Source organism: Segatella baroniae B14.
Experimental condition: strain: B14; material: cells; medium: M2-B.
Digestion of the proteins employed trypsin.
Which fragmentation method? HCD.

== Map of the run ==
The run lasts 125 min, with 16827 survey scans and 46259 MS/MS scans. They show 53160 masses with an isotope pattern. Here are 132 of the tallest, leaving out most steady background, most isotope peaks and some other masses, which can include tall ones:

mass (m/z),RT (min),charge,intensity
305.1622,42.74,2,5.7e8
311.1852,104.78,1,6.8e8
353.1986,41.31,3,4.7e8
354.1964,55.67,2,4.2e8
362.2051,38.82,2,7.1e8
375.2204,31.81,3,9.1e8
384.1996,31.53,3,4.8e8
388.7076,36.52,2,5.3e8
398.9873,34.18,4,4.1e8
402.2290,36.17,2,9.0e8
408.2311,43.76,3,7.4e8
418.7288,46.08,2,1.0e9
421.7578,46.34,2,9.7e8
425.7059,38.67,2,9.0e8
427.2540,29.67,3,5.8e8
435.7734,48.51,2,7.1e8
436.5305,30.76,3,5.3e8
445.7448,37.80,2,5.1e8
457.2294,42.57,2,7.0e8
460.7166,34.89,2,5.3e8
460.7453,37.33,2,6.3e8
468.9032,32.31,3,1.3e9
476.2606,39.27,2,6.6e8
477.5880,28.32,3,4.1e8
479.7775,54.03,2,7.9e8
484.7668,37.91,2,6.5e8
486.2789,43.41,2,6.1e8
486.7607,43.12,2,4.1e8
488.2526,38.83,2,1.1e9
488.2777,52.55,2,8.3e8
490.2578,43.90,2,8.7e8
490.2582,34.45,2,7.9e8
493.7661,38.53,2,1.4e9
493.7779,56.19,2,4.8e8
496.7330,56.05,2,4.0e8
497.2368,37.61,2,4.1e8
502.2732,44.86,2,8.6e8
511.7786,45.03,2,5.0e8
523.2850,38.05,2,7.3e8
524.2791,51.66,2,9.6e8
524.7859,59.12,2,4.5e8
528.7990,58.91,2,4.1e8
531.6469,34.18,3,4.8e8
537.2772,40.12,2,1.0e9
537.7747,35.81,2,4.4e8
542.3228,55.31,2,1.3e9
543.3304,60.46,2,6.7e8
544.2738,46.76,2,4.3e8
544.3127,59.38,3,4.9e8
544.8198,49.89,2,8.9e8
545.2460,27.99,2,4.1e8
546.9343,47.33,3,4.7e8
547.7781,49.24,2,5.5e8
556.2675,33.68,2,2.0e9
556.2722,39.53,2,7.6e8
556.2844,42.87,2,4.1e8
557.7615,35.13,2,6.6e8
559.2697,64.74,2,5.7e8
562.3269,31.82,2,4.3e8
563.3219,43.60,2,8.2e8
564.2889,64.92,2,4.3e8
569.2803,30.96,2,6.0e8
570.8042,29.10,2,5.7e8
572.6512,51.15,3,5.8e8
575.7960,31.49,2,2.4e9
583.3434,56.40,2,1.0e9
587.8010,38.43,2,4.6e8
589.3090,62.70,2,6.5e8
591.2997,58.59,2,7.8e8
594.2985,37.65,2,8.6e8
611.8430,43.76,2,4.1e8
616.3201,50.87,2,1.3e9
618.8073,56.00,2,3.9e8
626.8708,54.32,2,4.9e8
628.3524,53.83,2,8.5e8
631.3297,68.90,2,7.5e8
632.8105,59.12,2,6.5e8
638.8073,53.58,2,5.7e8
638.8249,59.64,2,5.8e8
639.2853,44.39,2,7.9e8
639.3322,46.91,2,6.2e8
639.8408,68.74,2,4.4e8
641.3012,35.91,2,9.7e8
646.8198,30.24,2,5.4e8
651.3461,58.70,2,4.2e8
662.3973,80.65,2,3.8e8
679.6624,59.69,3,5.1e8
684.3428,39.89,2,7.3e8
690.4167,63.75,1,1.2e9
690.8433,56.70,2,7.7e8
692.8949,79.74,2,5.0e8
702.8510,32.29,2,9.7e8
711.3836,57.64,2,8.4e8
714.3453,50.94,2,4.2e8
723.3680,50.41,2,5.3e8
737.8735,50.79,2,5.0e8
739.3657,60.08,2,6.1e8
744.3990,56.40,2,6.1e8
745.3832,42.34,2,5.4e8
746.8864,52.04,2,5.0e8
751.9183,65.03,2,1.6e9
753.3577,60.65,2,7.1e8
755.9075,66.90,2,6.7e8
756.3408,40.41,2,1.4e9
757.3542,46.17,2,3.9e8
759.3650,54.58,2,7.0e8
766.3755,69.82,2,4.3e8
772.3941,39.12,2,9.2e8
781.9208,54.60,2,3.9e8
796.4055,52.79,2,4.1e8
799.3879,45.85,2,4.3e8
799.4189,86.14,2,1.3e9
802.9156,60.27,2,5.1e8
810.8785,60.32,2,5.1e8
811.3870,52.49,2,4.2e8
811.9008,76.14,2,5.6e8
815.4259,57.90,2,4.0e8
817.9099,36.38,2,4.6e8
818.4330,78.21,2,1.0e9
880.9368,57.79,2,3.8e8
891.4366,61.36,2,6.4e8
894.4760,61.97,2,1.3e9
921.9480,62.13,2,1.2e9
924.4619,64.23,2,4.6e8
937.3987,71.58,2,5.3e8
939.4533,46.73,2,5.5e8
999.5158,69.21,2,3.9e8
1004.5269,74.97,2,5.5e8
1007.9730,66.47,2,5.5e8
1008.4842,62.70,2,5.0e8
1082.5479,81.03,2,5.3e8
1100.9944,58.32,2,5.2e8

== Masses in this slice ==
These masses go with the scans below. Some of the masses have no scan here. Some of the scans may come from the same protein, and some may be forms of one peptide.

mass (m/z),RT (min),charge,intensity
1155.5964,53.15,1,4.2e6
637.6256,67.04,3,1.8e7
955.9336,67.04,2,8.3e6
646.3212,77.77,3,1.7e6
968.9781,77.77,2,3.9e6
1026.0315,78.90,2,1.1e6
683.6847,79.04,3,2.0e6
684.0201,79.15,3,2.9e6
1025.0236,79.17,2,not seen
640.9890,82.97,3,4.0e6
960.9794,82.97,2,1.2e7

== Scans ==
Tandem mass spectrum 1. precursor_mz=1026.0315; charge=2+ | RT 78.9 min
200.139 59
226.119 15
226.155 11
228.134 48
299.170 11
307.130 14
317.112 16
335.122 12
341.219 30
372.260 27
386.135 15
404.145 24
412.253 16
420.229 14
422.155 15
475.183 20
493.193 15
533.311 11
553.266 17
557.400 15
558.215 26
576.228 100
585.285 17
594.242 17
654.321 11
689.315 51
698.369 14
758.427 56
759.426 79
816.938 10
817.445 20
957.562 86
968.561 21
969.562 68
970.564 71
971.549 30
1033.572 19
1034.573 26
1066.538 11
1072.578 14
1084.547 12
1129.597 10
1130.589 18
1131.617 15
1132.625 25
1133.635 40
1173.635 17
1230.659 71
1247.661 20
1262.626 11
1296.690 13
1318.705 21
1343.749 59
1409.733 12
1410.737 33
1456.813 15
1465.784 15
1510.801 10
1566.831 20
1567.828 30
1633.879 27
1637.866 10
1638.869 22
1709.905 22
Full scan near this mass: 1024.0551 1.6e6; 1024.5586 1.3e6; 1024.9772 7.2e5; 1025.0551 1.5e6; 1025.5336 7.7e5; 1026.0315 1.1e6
Annotation: 372.260 -> y3; 817.445 -> y15²⁺; 1033.572 -> y9; 1034.573 -> y9 M+1; 1132.625 -> y10; 1133.635 -> y10 M+1; 1230.659 -> y11-NH3; 1247.661 -> y11; 1318.705 -> y12; 1465.784 -> y13; 1633.879 -> y15
Assignment: GMLDPAFAN[Deamidated]VAFNLTDPKK with an M+1 precursor
ID confidence: weak, 45%
Protein: Peptidyl-prolyl cis-trans isomerase family protein (PBR_2815, D8DZV4, Segatella baroniae), if the peptide is right

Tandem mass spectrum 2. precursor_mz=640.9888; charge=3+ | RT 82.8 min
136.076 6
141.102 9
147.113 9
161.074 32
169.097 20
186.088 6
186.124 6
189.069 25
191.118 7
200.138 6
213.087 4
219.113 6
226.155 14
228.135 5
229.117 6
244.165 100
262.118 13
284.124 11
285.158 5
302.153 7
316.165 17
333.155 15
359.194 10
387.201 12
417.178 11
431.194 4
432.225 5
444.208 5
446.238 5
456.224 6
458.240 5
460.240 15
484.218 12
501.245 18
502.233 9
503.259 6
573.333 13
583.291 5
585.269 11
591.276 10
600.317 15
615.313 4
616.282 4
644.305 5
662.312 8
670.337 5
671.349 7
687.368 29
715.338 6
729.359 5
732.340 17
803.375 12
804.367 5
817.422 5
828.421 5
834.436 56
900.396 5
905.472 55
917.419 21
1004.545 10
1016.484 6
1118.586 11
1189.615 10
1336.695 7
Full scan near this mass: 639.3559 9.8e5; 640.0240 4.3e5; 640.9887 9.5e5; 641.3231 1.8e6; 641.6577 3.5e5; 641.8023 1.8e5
Annotation: 141.102 -> internal-PA-CO; 147.113 -> y1; 161.074 -> a2; 169.097 -> internal-PA; 186.088 -> internal-AN; 189.069 -> b2; 191.118 -> internal-AF-CO; 200.138 -> internal-NL-CO; 213.087 -> internal-DP; 219.113 -> internal-AF; 226.155 -> y2-H2O; 228.135 -> internal-NL; 229.117 -> internal-LD; 244.165 -> y2; 262.118 -> internal-FN; 284.124 -> internal-DPA; 285.158 -> internal-ANV; 302.153 -> b3; 316.165 -> internal-PAF; 333.155 -> internal-FAN; 359.194 -> y3; 387.201 -> internal-PAFA; 417.178 -> b4; 431.194 -> internal-DPAF; 432.225 -> internal-FANV; 444.208 -> internal-NLTD; 446.238 -> internal-AFNL; 460.240 -> y4; 501.245 -> internal-PAFAN; 585.269 -> b6; 600.317 -> internal-PAFANV; 670.337 -> y6-NH3; 687.368 -> y6; 732.340 -> b7; 803.375 -> b8; 834.436 -> y7; 900.396 -> b9-NH3; 905.472 -> y8; 917.419 -> b9; 1004.545 -> y9; 1016.484 -> b10; 1118.586 -> y10; 1189.615 -> y11; 1336.695 -> y12
Assignment: GMLDPAFANVAFNLTDPK
ID confidence: very strong, 99%
Protein: Peptidyl-prolyl cis-trans isomerase family protein (PBR_2815, D8DZV4, Segatella baroniae)

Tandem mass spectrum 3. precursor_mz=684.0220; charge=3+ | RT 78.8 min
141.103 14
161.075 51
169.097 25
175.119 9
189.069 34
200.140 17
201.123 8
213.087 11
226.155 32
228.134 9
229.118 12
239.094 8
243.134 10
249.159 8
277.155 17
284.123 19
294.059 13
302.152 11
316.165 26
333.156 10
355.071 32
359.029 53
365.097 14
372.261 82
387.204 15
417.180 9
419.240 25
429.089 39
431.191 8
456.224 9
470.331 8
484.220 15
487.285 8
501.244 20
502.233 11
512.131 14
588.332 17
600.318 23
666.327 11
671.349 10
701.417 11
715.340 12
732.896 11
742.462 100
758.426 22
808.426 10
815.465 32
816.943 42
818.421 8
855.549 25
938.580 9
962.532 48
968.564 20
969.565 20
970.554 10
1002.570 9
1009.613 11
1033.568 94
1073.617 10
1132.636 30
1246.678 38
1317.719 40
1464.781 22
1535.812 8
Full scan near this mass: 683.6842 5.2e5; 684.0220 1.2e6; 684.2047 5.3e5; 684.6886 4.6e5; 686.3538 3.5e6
Annotation: 141.103 -> internal-PA-CO; 161.075 -> a2; 169.097 -> internal-PA; 189.069 -> b2; 200.140 -> internal-NL-CO; 201.123 -> internal-LD-CO; 213.087 -> internal-DP; 226.155 -> internal-PK; 228.134 -> internal-NL; 229.118 -> internal-LD; 284.123 -> internal-DPA; 302.152 -> b3; 316.165 -> internal-PAF; 333.156 -> internal-FAN; 372.261 -> y3; 387.204 -> internal-PAFA; 417.180 -> b4; 431.191 -> internal-DPAF; 487.285 -> y4; 501.244 -> internal-PAFAN; 588.332 -> y5; 600.318 -> internal-PAFANV; 701.417 -> y6; 732.896 -> y13²⁺; 808.426 -> y15-NH3²⁺; 815.465 -> y7; 816.943 -> y15²⁺; 962.532 -> y8; 1033.568 -> y9; 1132.636 -> y10; 1246.678 -> y11; 1317.719 -> y12; 1464.781 -> y13; 1535.812 -> y14
Assignment: GMLDPAFANVAFNLTDPKK with an M+1 precursor
ID confidence: very strong, 99%
Protein: Peptidyl-prolyl cis-trans isomerase family protein (PBR_2815, D8DZV4, Segatella baroniae)

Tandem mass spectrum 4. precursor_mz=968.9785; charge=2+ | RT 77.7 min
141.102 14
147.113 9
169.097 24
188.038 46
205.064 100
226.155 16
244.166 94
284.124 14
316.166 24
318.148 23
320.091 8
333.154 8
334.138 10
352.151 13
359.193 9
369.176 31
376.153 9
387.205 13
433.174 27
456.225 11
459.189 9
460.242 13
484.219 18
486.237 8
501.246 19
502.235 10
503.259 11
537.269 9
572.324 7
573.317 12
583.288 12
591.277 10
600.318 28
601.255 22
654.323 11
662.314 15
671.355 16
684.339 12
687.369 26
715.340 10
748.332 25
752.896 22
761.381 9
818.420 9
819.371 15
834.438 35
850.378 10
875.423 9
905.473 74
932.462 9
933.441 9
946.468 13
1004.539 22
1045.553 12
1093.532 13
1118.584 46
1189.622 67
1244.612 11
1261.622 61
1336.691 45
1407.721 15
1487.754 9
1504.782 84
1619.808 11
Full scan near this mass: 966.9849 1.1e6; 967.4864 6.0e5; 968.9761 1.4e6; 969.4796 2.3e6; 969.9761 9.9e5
Relative to scan 2, this peptide measures about 16.00 Da heavier. Shared peaks include that scan's y4, y6, y7, y8, y9, y10, y11 and y12. Shifted by that mass: that scan's b2 to 205.064, b3 to 318.148, b4 to 433.174, b7 to 748.332, b8 to 819.371.
Annotation: 141.102 -> internal-PA-CO; 147.113 -> y1; 169.097 -> internal-PA; 205.064 -> b2; 226.155 -> y2-H2O; 244.166 -> y2; 284.124 -> internal-DPA; 316.166 -> internal-PAF; 318.148 -> b3; 333.154 -> internal-FAN; 359.193 -> y3; 369.176 -> b4-CH4SO; 376.153 -> internal-M[Oxidation]LD; 387.205 -> internal-PAFA; 433.174 -> b4; 460.242 -> y4; 501.246 -> internal-PAFAN; 537.269 -> b6-CH4SO; 573.317 -> y5; 600.318 -> internal-PAFANV; 684.339 -> b7-CH4SO; 687.369 -> y6; 748.332 -> b7; 752.896 -> y14²⁺; 819.371 -> b8; 834.438 -> y7; 905.473 -> y8; 1004.539 -> y9; 1118.584 -> y10; 1189.622 -> y11; 1336.691 -> y12; 1407.721 -> y13; 1487.754 -> y14-NH3; 1504.782 -> y14; 1619.808 -> y15
Assignment: GM[Oxidation]LDPAFANVAFNLTDPK
ID confidence: very strong, 99%
Protein: Peptidyl-prolyl cis-trans isomerase family protein (PBR_2815, D8DZV4, Segatella baroniae)

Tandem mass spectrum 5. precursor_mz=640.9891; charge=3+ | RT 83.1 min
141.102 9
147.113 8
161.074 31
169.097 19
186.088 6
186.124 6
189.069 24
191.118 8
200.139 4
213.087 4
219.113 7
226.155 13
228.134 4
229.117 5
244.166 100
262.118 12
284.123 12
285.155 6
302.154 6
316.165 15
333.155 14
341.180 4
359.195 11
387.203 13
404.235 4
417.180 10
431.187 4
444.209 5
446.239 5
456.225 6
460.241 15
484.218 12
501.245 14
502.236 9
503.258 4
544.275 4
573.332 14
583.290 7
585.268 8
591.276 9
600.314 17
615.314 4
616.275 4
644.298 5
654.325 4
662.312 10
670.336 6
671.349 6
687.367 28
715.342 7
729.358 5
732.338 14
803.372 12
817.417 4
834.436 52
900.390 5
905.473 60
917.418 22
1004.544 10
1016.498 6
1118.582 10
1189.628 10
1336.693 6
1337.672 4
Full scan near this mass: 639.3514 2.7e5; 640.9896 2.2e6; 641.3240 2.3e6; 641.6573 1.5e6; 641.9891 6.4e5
Same precursor as scan 2 and at about the same time. Shared peaks include that scan's y4, y6, y7, y8, y9, y10, y11 and y12.
Annotation: 141.102 -> internal-PA-CO; 147.113 -> y1; 161.074 -> a2; 169.097 -> internal-PA; 186.088 -> internal-AN; 189.069 -> b2; 191.118 -> internal-AF-CO; 200.139 -> internal-NL-CO; 213.087 -> internal-DP; 219.113 -> internal-AF; 226.155 -> y2-H2O; 228.134 -> internal-NL; 229.117 -> internal-LD; 244.166 -> y2; 262.118 -> internal-FN; 284.123 -> internal-DPA; 285.155 -> internal-ANV; 302.154 -> b3; 316.165 -> internal-PAF; 333.155 -> internal-FAN; 341.180 -> y3-H2O; 359.195 -> y3; 387.203 -> internal-PAFA; 417.180 -> b4; 444.209 -> internal-NLTD; 446.239 -> internal-AFNL; 460.241 -> y4; 501.245 -> internal-PAFAN; 585.268 -> b6; 600.314 -> internal-PAFANV; 670.336 -> y6-NH3; 687.367 -> y6; 732.338 -> b7; 803.372 -> b8; 817.417 -> y7-NH3; 834.436 -> y7; 900.390 -> b9-NH3; 905.473 -> y8; 917.418 -> b9; 1004.544 -> y9; 1118.582 -> y10; 1189.628 -> y11; 1336.693 -> y12
Assignment: GMLDPAFANVAFNLTDPK
ID confidence: very strong, 99%
Protein: Peptidyl-prolyl cis-trans isomerase family protein (PBR_2815, D8DZV4, Segatella baroniae)

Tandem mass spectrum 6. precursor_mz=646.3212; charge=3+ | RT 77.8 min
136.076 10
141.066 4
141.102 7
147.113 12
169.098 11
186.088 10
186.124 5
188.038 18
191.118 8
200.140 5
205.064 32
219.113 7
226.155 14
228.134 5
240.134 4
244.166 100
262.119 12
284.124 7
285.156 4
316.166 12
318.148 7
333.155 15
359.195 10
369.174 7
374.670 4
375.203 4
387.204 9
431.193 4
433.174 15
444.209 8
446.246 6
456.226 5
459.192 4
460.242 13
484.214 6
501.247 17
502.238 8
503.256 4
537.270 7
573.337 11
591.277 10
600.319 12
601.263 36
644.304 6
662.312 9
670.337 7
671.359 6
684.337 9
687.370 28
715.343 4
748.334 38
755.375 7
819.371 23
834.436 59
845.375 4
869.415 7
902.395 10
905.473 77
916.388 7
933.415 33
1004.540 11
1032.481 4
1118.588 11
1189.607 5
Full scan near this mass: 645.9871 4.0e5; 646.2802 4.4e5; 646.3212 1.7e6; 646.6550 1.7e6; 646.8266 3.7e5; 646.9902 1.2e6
Same neutral mass as scan 4, in a different charge state and at about the same time. The peaks in common include that scan's y2, y3, y4, y6, y7, y8, y9 and y10.
Annotation: 141.066 -> b2-CH4SO; 141.102 -> internal-PA-CO; 147.113 -> y1; 169.098 -> internal-PA; 186.088 -> internal-AN; 191.118 -> internal-AF-CO; 200.140 -> internal-NL-CO; 205.064 -> b2; 219.113 -> internal-AF; 226.155 -> y2-H2O; 228.134 -> internal-NL; 244.166 -> y2; 262.119 -> internal-FN; 284.124 -> internal-DPA; 285.156 -> internal-ANV; 316.166 -> internal-PAF; 318.148 -> b3; 333.155 -> internal-FAN; 359.195 -> y3; 369.174 -> b4-CH4SO; 375.203 -> internal-FNL; 387.204 -> internal-PAFA; 431.193 -> internal-DPAF; 433.174 -> b4; 444.209 -> internal-NLTD; 460.242 -> y4; 501.247 -> internal-PAFAN; 537.270 -> b6-CH4SO; 600.319 -> internal-PAFANV; 601.263 -> b6; 670.337 -> y6-NH3; 684.337 -> b7-CH4SO; 687.370 -> y6; 748.334 -> b7; 755.375 -> b8-CH4SO; 819.371 -> b8; 834.436 -> y7; 869.415 -> b9-CH4SO; 905.473 -> y8; 916.388 -> b9-NH3; 933.415 -> b9; 1004.540 -> y9; 1032.481 -> b10; 1118.588 -> y10
Assignment: GM[Oxidation]LDPAFANVAFNLTDPK
ID confidence: very strong, 99%
Protein: Peptidyl-prolyl cis-trans isomerase family protein (PBR_2815, D8DZV4, Segatella baroniae)

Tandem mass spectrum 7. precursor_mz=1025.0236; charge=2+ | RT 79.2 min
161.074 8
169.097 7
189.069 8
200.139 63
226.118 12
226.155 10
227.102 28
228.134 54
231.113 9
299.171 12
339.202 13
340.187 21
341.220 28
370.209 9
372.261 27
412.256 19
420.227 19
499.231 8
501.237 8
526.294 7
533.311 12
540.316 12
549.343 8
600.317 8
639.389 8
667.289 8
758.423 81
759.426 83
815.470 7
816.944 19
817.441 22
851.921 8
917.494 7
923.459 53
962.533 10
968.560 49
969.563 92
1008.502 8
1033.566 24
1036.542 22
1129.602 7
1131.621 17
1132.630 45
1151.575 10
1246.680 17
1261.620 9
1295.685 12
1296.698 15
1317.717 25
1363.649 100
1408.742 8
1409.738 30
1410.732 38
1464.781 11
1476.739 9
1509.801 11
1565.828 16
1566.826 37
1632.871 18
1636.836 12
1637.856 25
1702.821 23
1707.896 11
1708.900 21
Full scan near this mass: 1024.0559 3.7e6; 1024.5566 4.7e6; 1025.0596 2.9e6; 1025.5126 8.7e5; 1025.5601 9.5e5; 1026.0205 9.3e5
Relative to scan 5, the neutral mass is about 128.09 Da heavier. Recurring here: scan 5's b2. Moved by the same mass: that scan's y2 to 372.261 (y3 here), y6 to 815.470 (y7 here), y7 to 962.533 (y8 here), y8 to 1033.566 (y9 here), y9 to 1132.630 (y10 here).
Annotation: 161.074 -> a2; 189.069 -> b2; 372.261 -> y3; 815.470 -> y7; 816.944 -> y15²⁺; 817.441 -> y15²⁺ M+1; 962.533 -> y8; 1033.566 -> y9; 1132.630 -> y10; 1246.680 -> y11; 1317.717 -> y12; 1464.781 -> y13; 1632.871 -> y15
Assignment: GMLDPAFANVAFNLTDPKK
ID confidence: very strong, 98%
Protein: Peptidyl-prolyl cis-trans isomerase family protein (PBR_2815, D8DZV4, Segatella baroniae)
Likely interfering peptide: NIIAAGVNYYPLPQIC[Carbamidomethyl]IK, charge 2, m/z 1024.06; its peaks: 228.134 -> b2; 341.220 -> b3; 412.256 -> b4; 420.227 -> y3; 533.311 -> y4; 540.316 -> b6; 758.423 -> y6; 968.560 -> y8; 1131.621 -> y9

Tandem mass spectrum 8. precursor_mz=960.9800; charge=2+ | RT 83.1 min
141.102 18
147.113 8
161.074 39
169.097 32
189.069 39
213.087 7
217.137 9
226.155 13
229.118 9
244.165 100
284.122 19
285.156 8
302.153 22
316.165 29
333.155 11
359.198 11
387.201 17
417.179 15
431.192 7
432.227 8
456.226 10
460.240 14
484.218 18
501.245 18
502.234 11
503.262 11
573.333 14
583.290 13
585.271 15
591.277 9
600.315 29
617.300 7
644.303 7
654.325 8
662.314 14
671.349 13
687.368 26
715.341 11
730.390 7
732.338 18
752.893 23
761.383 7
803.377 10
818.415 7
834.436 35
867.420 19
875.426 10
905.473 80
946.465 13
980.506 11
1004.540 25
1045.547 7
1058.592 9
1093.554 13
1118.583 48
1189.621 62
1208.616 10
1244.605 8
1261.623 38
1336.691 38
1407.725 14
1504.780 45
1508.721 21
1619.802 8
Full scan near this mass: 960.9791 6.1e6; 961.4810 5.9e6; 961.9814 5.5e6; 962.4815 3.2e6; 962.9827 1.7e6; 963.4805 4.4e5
Same neutral mass as scan 5, at another charge and at about the same time. Shared peaks include scan 5's y4, y6, y7, y8, y9, y10, y11 and y12.
Annotation: 141.102 -> internal-PA-CO; 147.113 -> y1; 161.074 -> a2; 169.097 -> internal-PA; 189.069 -> b2; 213.087 -> internal-DP; 226.155 -> y2-H2O; 229.118 -> internal-LD; 244.165 -> y2; 284.122 -> internal-DPA; 285.156 -> internal-ANV; 302.153 -> b3; 316.165 -> internal-PAF; 333.155 -> internal-FAN; 387.201 -> internal-PAFA; 417.179 -> b4; 431.192 -> internal-DPAF; 432.227 -> internal-FANV; 460.240 -> y4; 501.245 -> internal-PAFAN; 585.271 -> b6; 600.315 -> internal-PAFANV; 687.368 -> y6; 732.338 -> b7; 752.893 -> y14²⁺; 803.377 -> b8; 834.436 -> y7; 905.473 -> y8; 1004.540 -> y9; 1118.583 -> y10; 1189.621 -> y11; 1336.691 -> y12; 1407.725 -> y13; 1504.780 -> y14; 1619.802 -> y15
Assignment: GMLDPAFANVAFNLTDPK
ID confidence: very strong, 99%
Protein: Peptidyl-prolyl cis-trans isomerase family protein (PBR_2815, D8DZV4, Segatella baroniae)

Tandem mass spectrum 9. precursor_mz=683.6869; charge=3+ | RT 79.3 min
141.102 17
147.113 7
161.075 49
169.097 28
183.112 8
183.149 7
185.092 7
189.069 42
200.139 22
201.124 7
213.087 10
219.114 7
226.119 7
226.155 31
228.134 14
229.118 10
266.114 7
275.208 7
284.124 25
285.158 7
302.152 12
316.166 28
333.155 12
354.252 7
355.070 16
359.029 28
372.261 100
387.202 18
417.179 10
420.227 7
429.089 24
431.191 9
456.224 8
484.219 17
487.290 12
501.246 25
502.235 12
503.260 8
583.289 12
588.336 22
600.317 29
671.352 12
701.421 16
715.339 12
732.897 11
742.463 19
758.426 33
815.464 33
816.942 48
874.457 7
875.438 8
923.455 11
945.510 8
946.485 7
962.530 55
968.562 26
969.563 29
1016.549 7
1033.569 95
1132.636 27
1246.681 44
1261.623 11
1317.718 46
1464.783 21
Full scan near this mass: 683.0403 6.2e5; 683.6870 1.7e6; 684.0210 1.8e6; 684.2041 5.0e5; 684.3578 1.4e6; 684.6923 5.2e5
Same neutral mass as scan 7, at another charge and at about the same time. Recurring here: that scan's y7, y8, y9, y10, y11, y12, y13 and y15²⁺.
Annotation: 141.102 -> internal-PA-CO; 147.113 -> y1; 161.075 -> a2; 169.097 -> internal-PA; 185.092 -> internal-DP-CO; 189.069 -> b2; 200.139 -> internal-NL-CO; 201.124 -> internal-LD-CO; 213.087 -> internal-DP; 219.114 -> internal-AF; 226.155 -> internal-PK; 228.134 -> internal-NL; 229.118 -> internal-LD; 275.208 -> y2; 284.124 -> internal-DPA; 285.158 -> internal-ANV; 302.152 -> b3; 316.166 -> internal-PAF; 333.155 -> internal-FAN; 354.252 -> y3-H2O; 372.261 -> y3; 387.202 -> internal-PAFA; 417.179 -> b4; 431.191 -> internal-DPAF; 487.290 -> y4; 501.246 -> internal-PAFAN; 588.336 -> y5; 600.317 -> internal-PAFANV; 701.421 -> y6; 732.897 -> y13²⁺; 815.464 -> y7; 816.942 -> y15²⁺; 874.457 -> y16²⁺; 945.510 -> y8-NH3; 962.530 -> y8; 1016.549 -> y9-NH3; 1033.569 -> y9; 1132.636 -> y10; 1246.681 -> y11; 1317.718 -> y12; 1464.783 -> y13
Assignment: GMLDPAFANVAFNLTDPKK
ID confidence: very strong, 99%
Protein: Peptidyl-prolyl cis-trans isomerase family protein (PBR_2815, D8DZV4, Segatella baroniae)

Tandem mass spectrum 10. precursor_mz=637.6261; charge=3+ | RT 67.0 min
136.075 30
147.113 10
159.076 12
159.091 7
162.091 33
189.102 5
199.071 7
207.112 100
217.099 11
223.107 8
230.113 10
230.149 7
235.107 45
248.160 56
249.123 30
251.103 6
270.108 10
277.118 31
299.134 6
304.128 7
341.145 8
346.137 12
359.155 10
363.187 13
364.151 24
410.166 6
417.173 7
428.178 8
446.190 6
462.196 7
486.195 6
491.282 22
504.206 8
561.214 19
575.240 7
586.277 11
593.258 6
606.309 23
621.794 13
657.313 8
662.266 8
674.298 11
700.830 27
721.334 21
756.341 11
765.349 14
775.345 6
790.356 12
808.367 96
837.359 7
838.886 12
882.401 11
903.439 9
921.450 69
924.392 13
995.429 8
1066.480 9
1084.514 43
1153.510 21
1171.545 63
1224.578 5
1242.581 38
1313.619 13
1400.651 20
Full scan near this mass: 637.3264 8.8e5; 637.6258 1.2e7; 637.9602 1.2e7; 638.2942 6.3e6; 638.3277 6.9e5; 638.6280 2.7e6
Annotation: 136.075 -> Imm-Y; 147.113 -> y1; 159.076 -> internal-SA; 207.112 -> a2; 217.099 -> b2-H2O; 223.107 -> internal-SY-CO; 230.113 -> internal-SAA; 230.149 -> y2-H2O; 235.107 -> b2; 248.160 -> y2; 249.123 -> internal-FE-CO; 251.103 -> internal-SY; 277.118 -> internal-FE; 346.137 -> internal-SFE-H2O; 359.155 -> internal-DDK; 363.187 -> y3; 364.151 -> internal-SFE; 446.190 -> internal-SDDK; 491.282 -> y4; 586.277 -> y10²⁺; 606.309 -> y5; 621.794 -> y11²⁺; 657.313 -> y12²⁺; 700.830 -> y13²⁺; 721.334 -> y6; 756.341 -> y14-H2O²⁺; 765.349 -> y14²⁺; 790.356 -> y7-H2O; 808.367 -> y7; 838.886 -> y15²⁺; 882.401 -> y16²⁺; 903.439 -> y8-H2O; 921.450 -> y8; 1084.514 -> y9; 1171.545 -> y10; 1224.578 -> y11-H2O; 1242.581 -> y11; 1313.619 -> y12; 1400.651 -> y13
Assignment: FSFESAASYLSDDKDTK
ID confidence: very strong, 99%
Protein: Peptidyl-prolyl cis-trans isomerase family protein (PBR_2815, D8DZV4, Segatella baroniae)

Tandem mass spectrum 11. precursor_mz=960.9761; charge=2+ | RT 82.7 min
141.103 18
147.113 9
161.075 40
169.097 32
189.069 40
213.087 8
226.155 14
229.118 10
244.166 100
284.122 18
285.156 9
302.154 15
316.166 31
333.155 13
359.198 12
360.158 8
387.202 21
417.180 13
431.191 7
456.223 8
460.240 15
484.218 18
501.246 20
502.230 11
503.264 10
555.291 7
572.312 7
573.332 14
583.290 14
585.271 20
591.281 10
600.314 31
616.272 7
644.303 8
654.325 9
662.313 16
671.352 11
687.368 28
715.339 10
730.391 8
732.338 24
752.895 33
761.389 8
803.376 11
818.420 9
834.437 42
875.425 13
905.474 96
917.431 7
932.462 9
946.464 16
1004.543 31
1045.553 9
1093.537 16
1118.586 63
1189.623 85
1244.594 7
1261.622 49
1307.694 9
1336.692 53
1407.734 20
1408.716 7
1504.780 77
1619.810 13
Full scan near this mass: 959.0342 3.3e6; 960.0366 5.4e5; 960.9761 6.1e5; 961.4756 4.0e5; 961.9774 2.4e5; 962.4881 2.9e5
Same neutral mass as scan 2, in a different charge state and at about the same time. Shared peaks include that scan's y4, y6, y7, y8, y9, y10, y11 and y12.
Annotation: 141.103 -> internal-PA-CO; 147.113 -> y1; 161.075 -> a2; 169.097 -> internal-PA; 189.069 -> b2; 213.087 -> internal-DP; 226.155 -> y2-H2O; 229.118 -> internal-LD; 244.166 -> y2; 284.122 -> internal-DPA; 285.156 -> internal-ANV; 302.154 -> b3; 316.166 -> internal-PAF; 333.155 -> internal-FAN; 360.158 -> internal-MLD; 387.202 -> internal-PAFA; 417.180 -> b4; 431.191 -> internal-DPAF; 460.240 -> y4; 501.246 -> internal-PAFAN; 585.271 -> b6; 600.314 -> internal-PAFANV; 687.368 -> y6; 732.338 -> b7; 752.895 -> y14²⁺; 803.376 -> b8; 834.437 -> y7; 905.474 -> y8; 932.462 -> y17²⁺; 1004.543 -> y9; 1118.586 -> y10; 1189.623 -> y11; 1336.692 -> y12; 1407.734 -> y13; 1504.780 -> y14; 1619.810 -> y15
Assignment: GMLDPAFANVAFNLTDPK
ID confidence: very strong, 99%
Protein: Peptidyl-prolyl cis-trans isomerase family protein (PBR_2815, D8DZV4, Segatella baroniae)

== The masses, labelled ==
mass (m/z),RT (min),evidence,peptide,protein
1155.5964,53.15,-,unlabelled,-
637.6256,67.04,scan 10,FSFESAASYLSDDKDTK,Peptidyl-prolyl cis-trans isomerase family protein (D8DZV4)
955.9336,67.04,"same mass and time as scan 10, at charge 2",FSFESAASYLSDDKDTK,Peptidyl-prolyl cis-trans isomerase family protein (D8DZV4)
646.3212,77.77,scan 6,GM[Oxidation]LDPAFANVAFNLTDPK,Peptidyl-prolyl cis-trans isomerase family protein (D8DZV4)
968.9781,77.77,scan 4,GM[Oxidation]LDPAFANVAFNLTDPK,Peptidyl-prolyl cis-trans isomerase family protein (D8DZV4)
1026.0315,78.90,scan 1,GMLDPAFAN[Deamidated]VAFNLTDPKK with an M+1 precursor (only a guess),"Peptidyl-prolyl cis-trans isomerase family protein (D8DZV4), if the peptide is right"
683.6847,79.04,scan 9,GMLDPAFANVAFNLTDPKK,Peptidyl-prolyl cis-trans isomerase family protein (D8DZV4)
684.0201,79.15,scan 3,GMLDPAFANVAFNLTDPKK with an M+1 precursor,Peptidyl-prolyl cis-trans isomerase family protein (D8DZV4)
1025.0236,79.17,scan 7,GMLDPAFANVAFNLTDPKK,Peptidyl-prolyl cis-trans isomerase family protein (D8DZV4)
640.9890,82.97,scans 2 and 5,GMLDPAFANVAFNLTDPK,Peptidyl-prolyl cis-trans isomerase family protein (D8DZV4)
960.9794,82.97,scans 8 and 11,GMLDPAFANVAFNLTDPK,Peptidyl-prolyl cis-trans isomerase family protein (D8DZV4)

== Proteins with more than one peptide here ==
- Scans 2, 3, 4, 5, 6, 7, 8, 9, 10 and 11: 3 peptides of Peptidyl-prolyl cis-trans isomerase family protein (PBR_2815, D8DZV4, Segatella baroniae). These scans cover residues 272-290 and 349-365 of its 486 residues. Scan 1 may belong here too.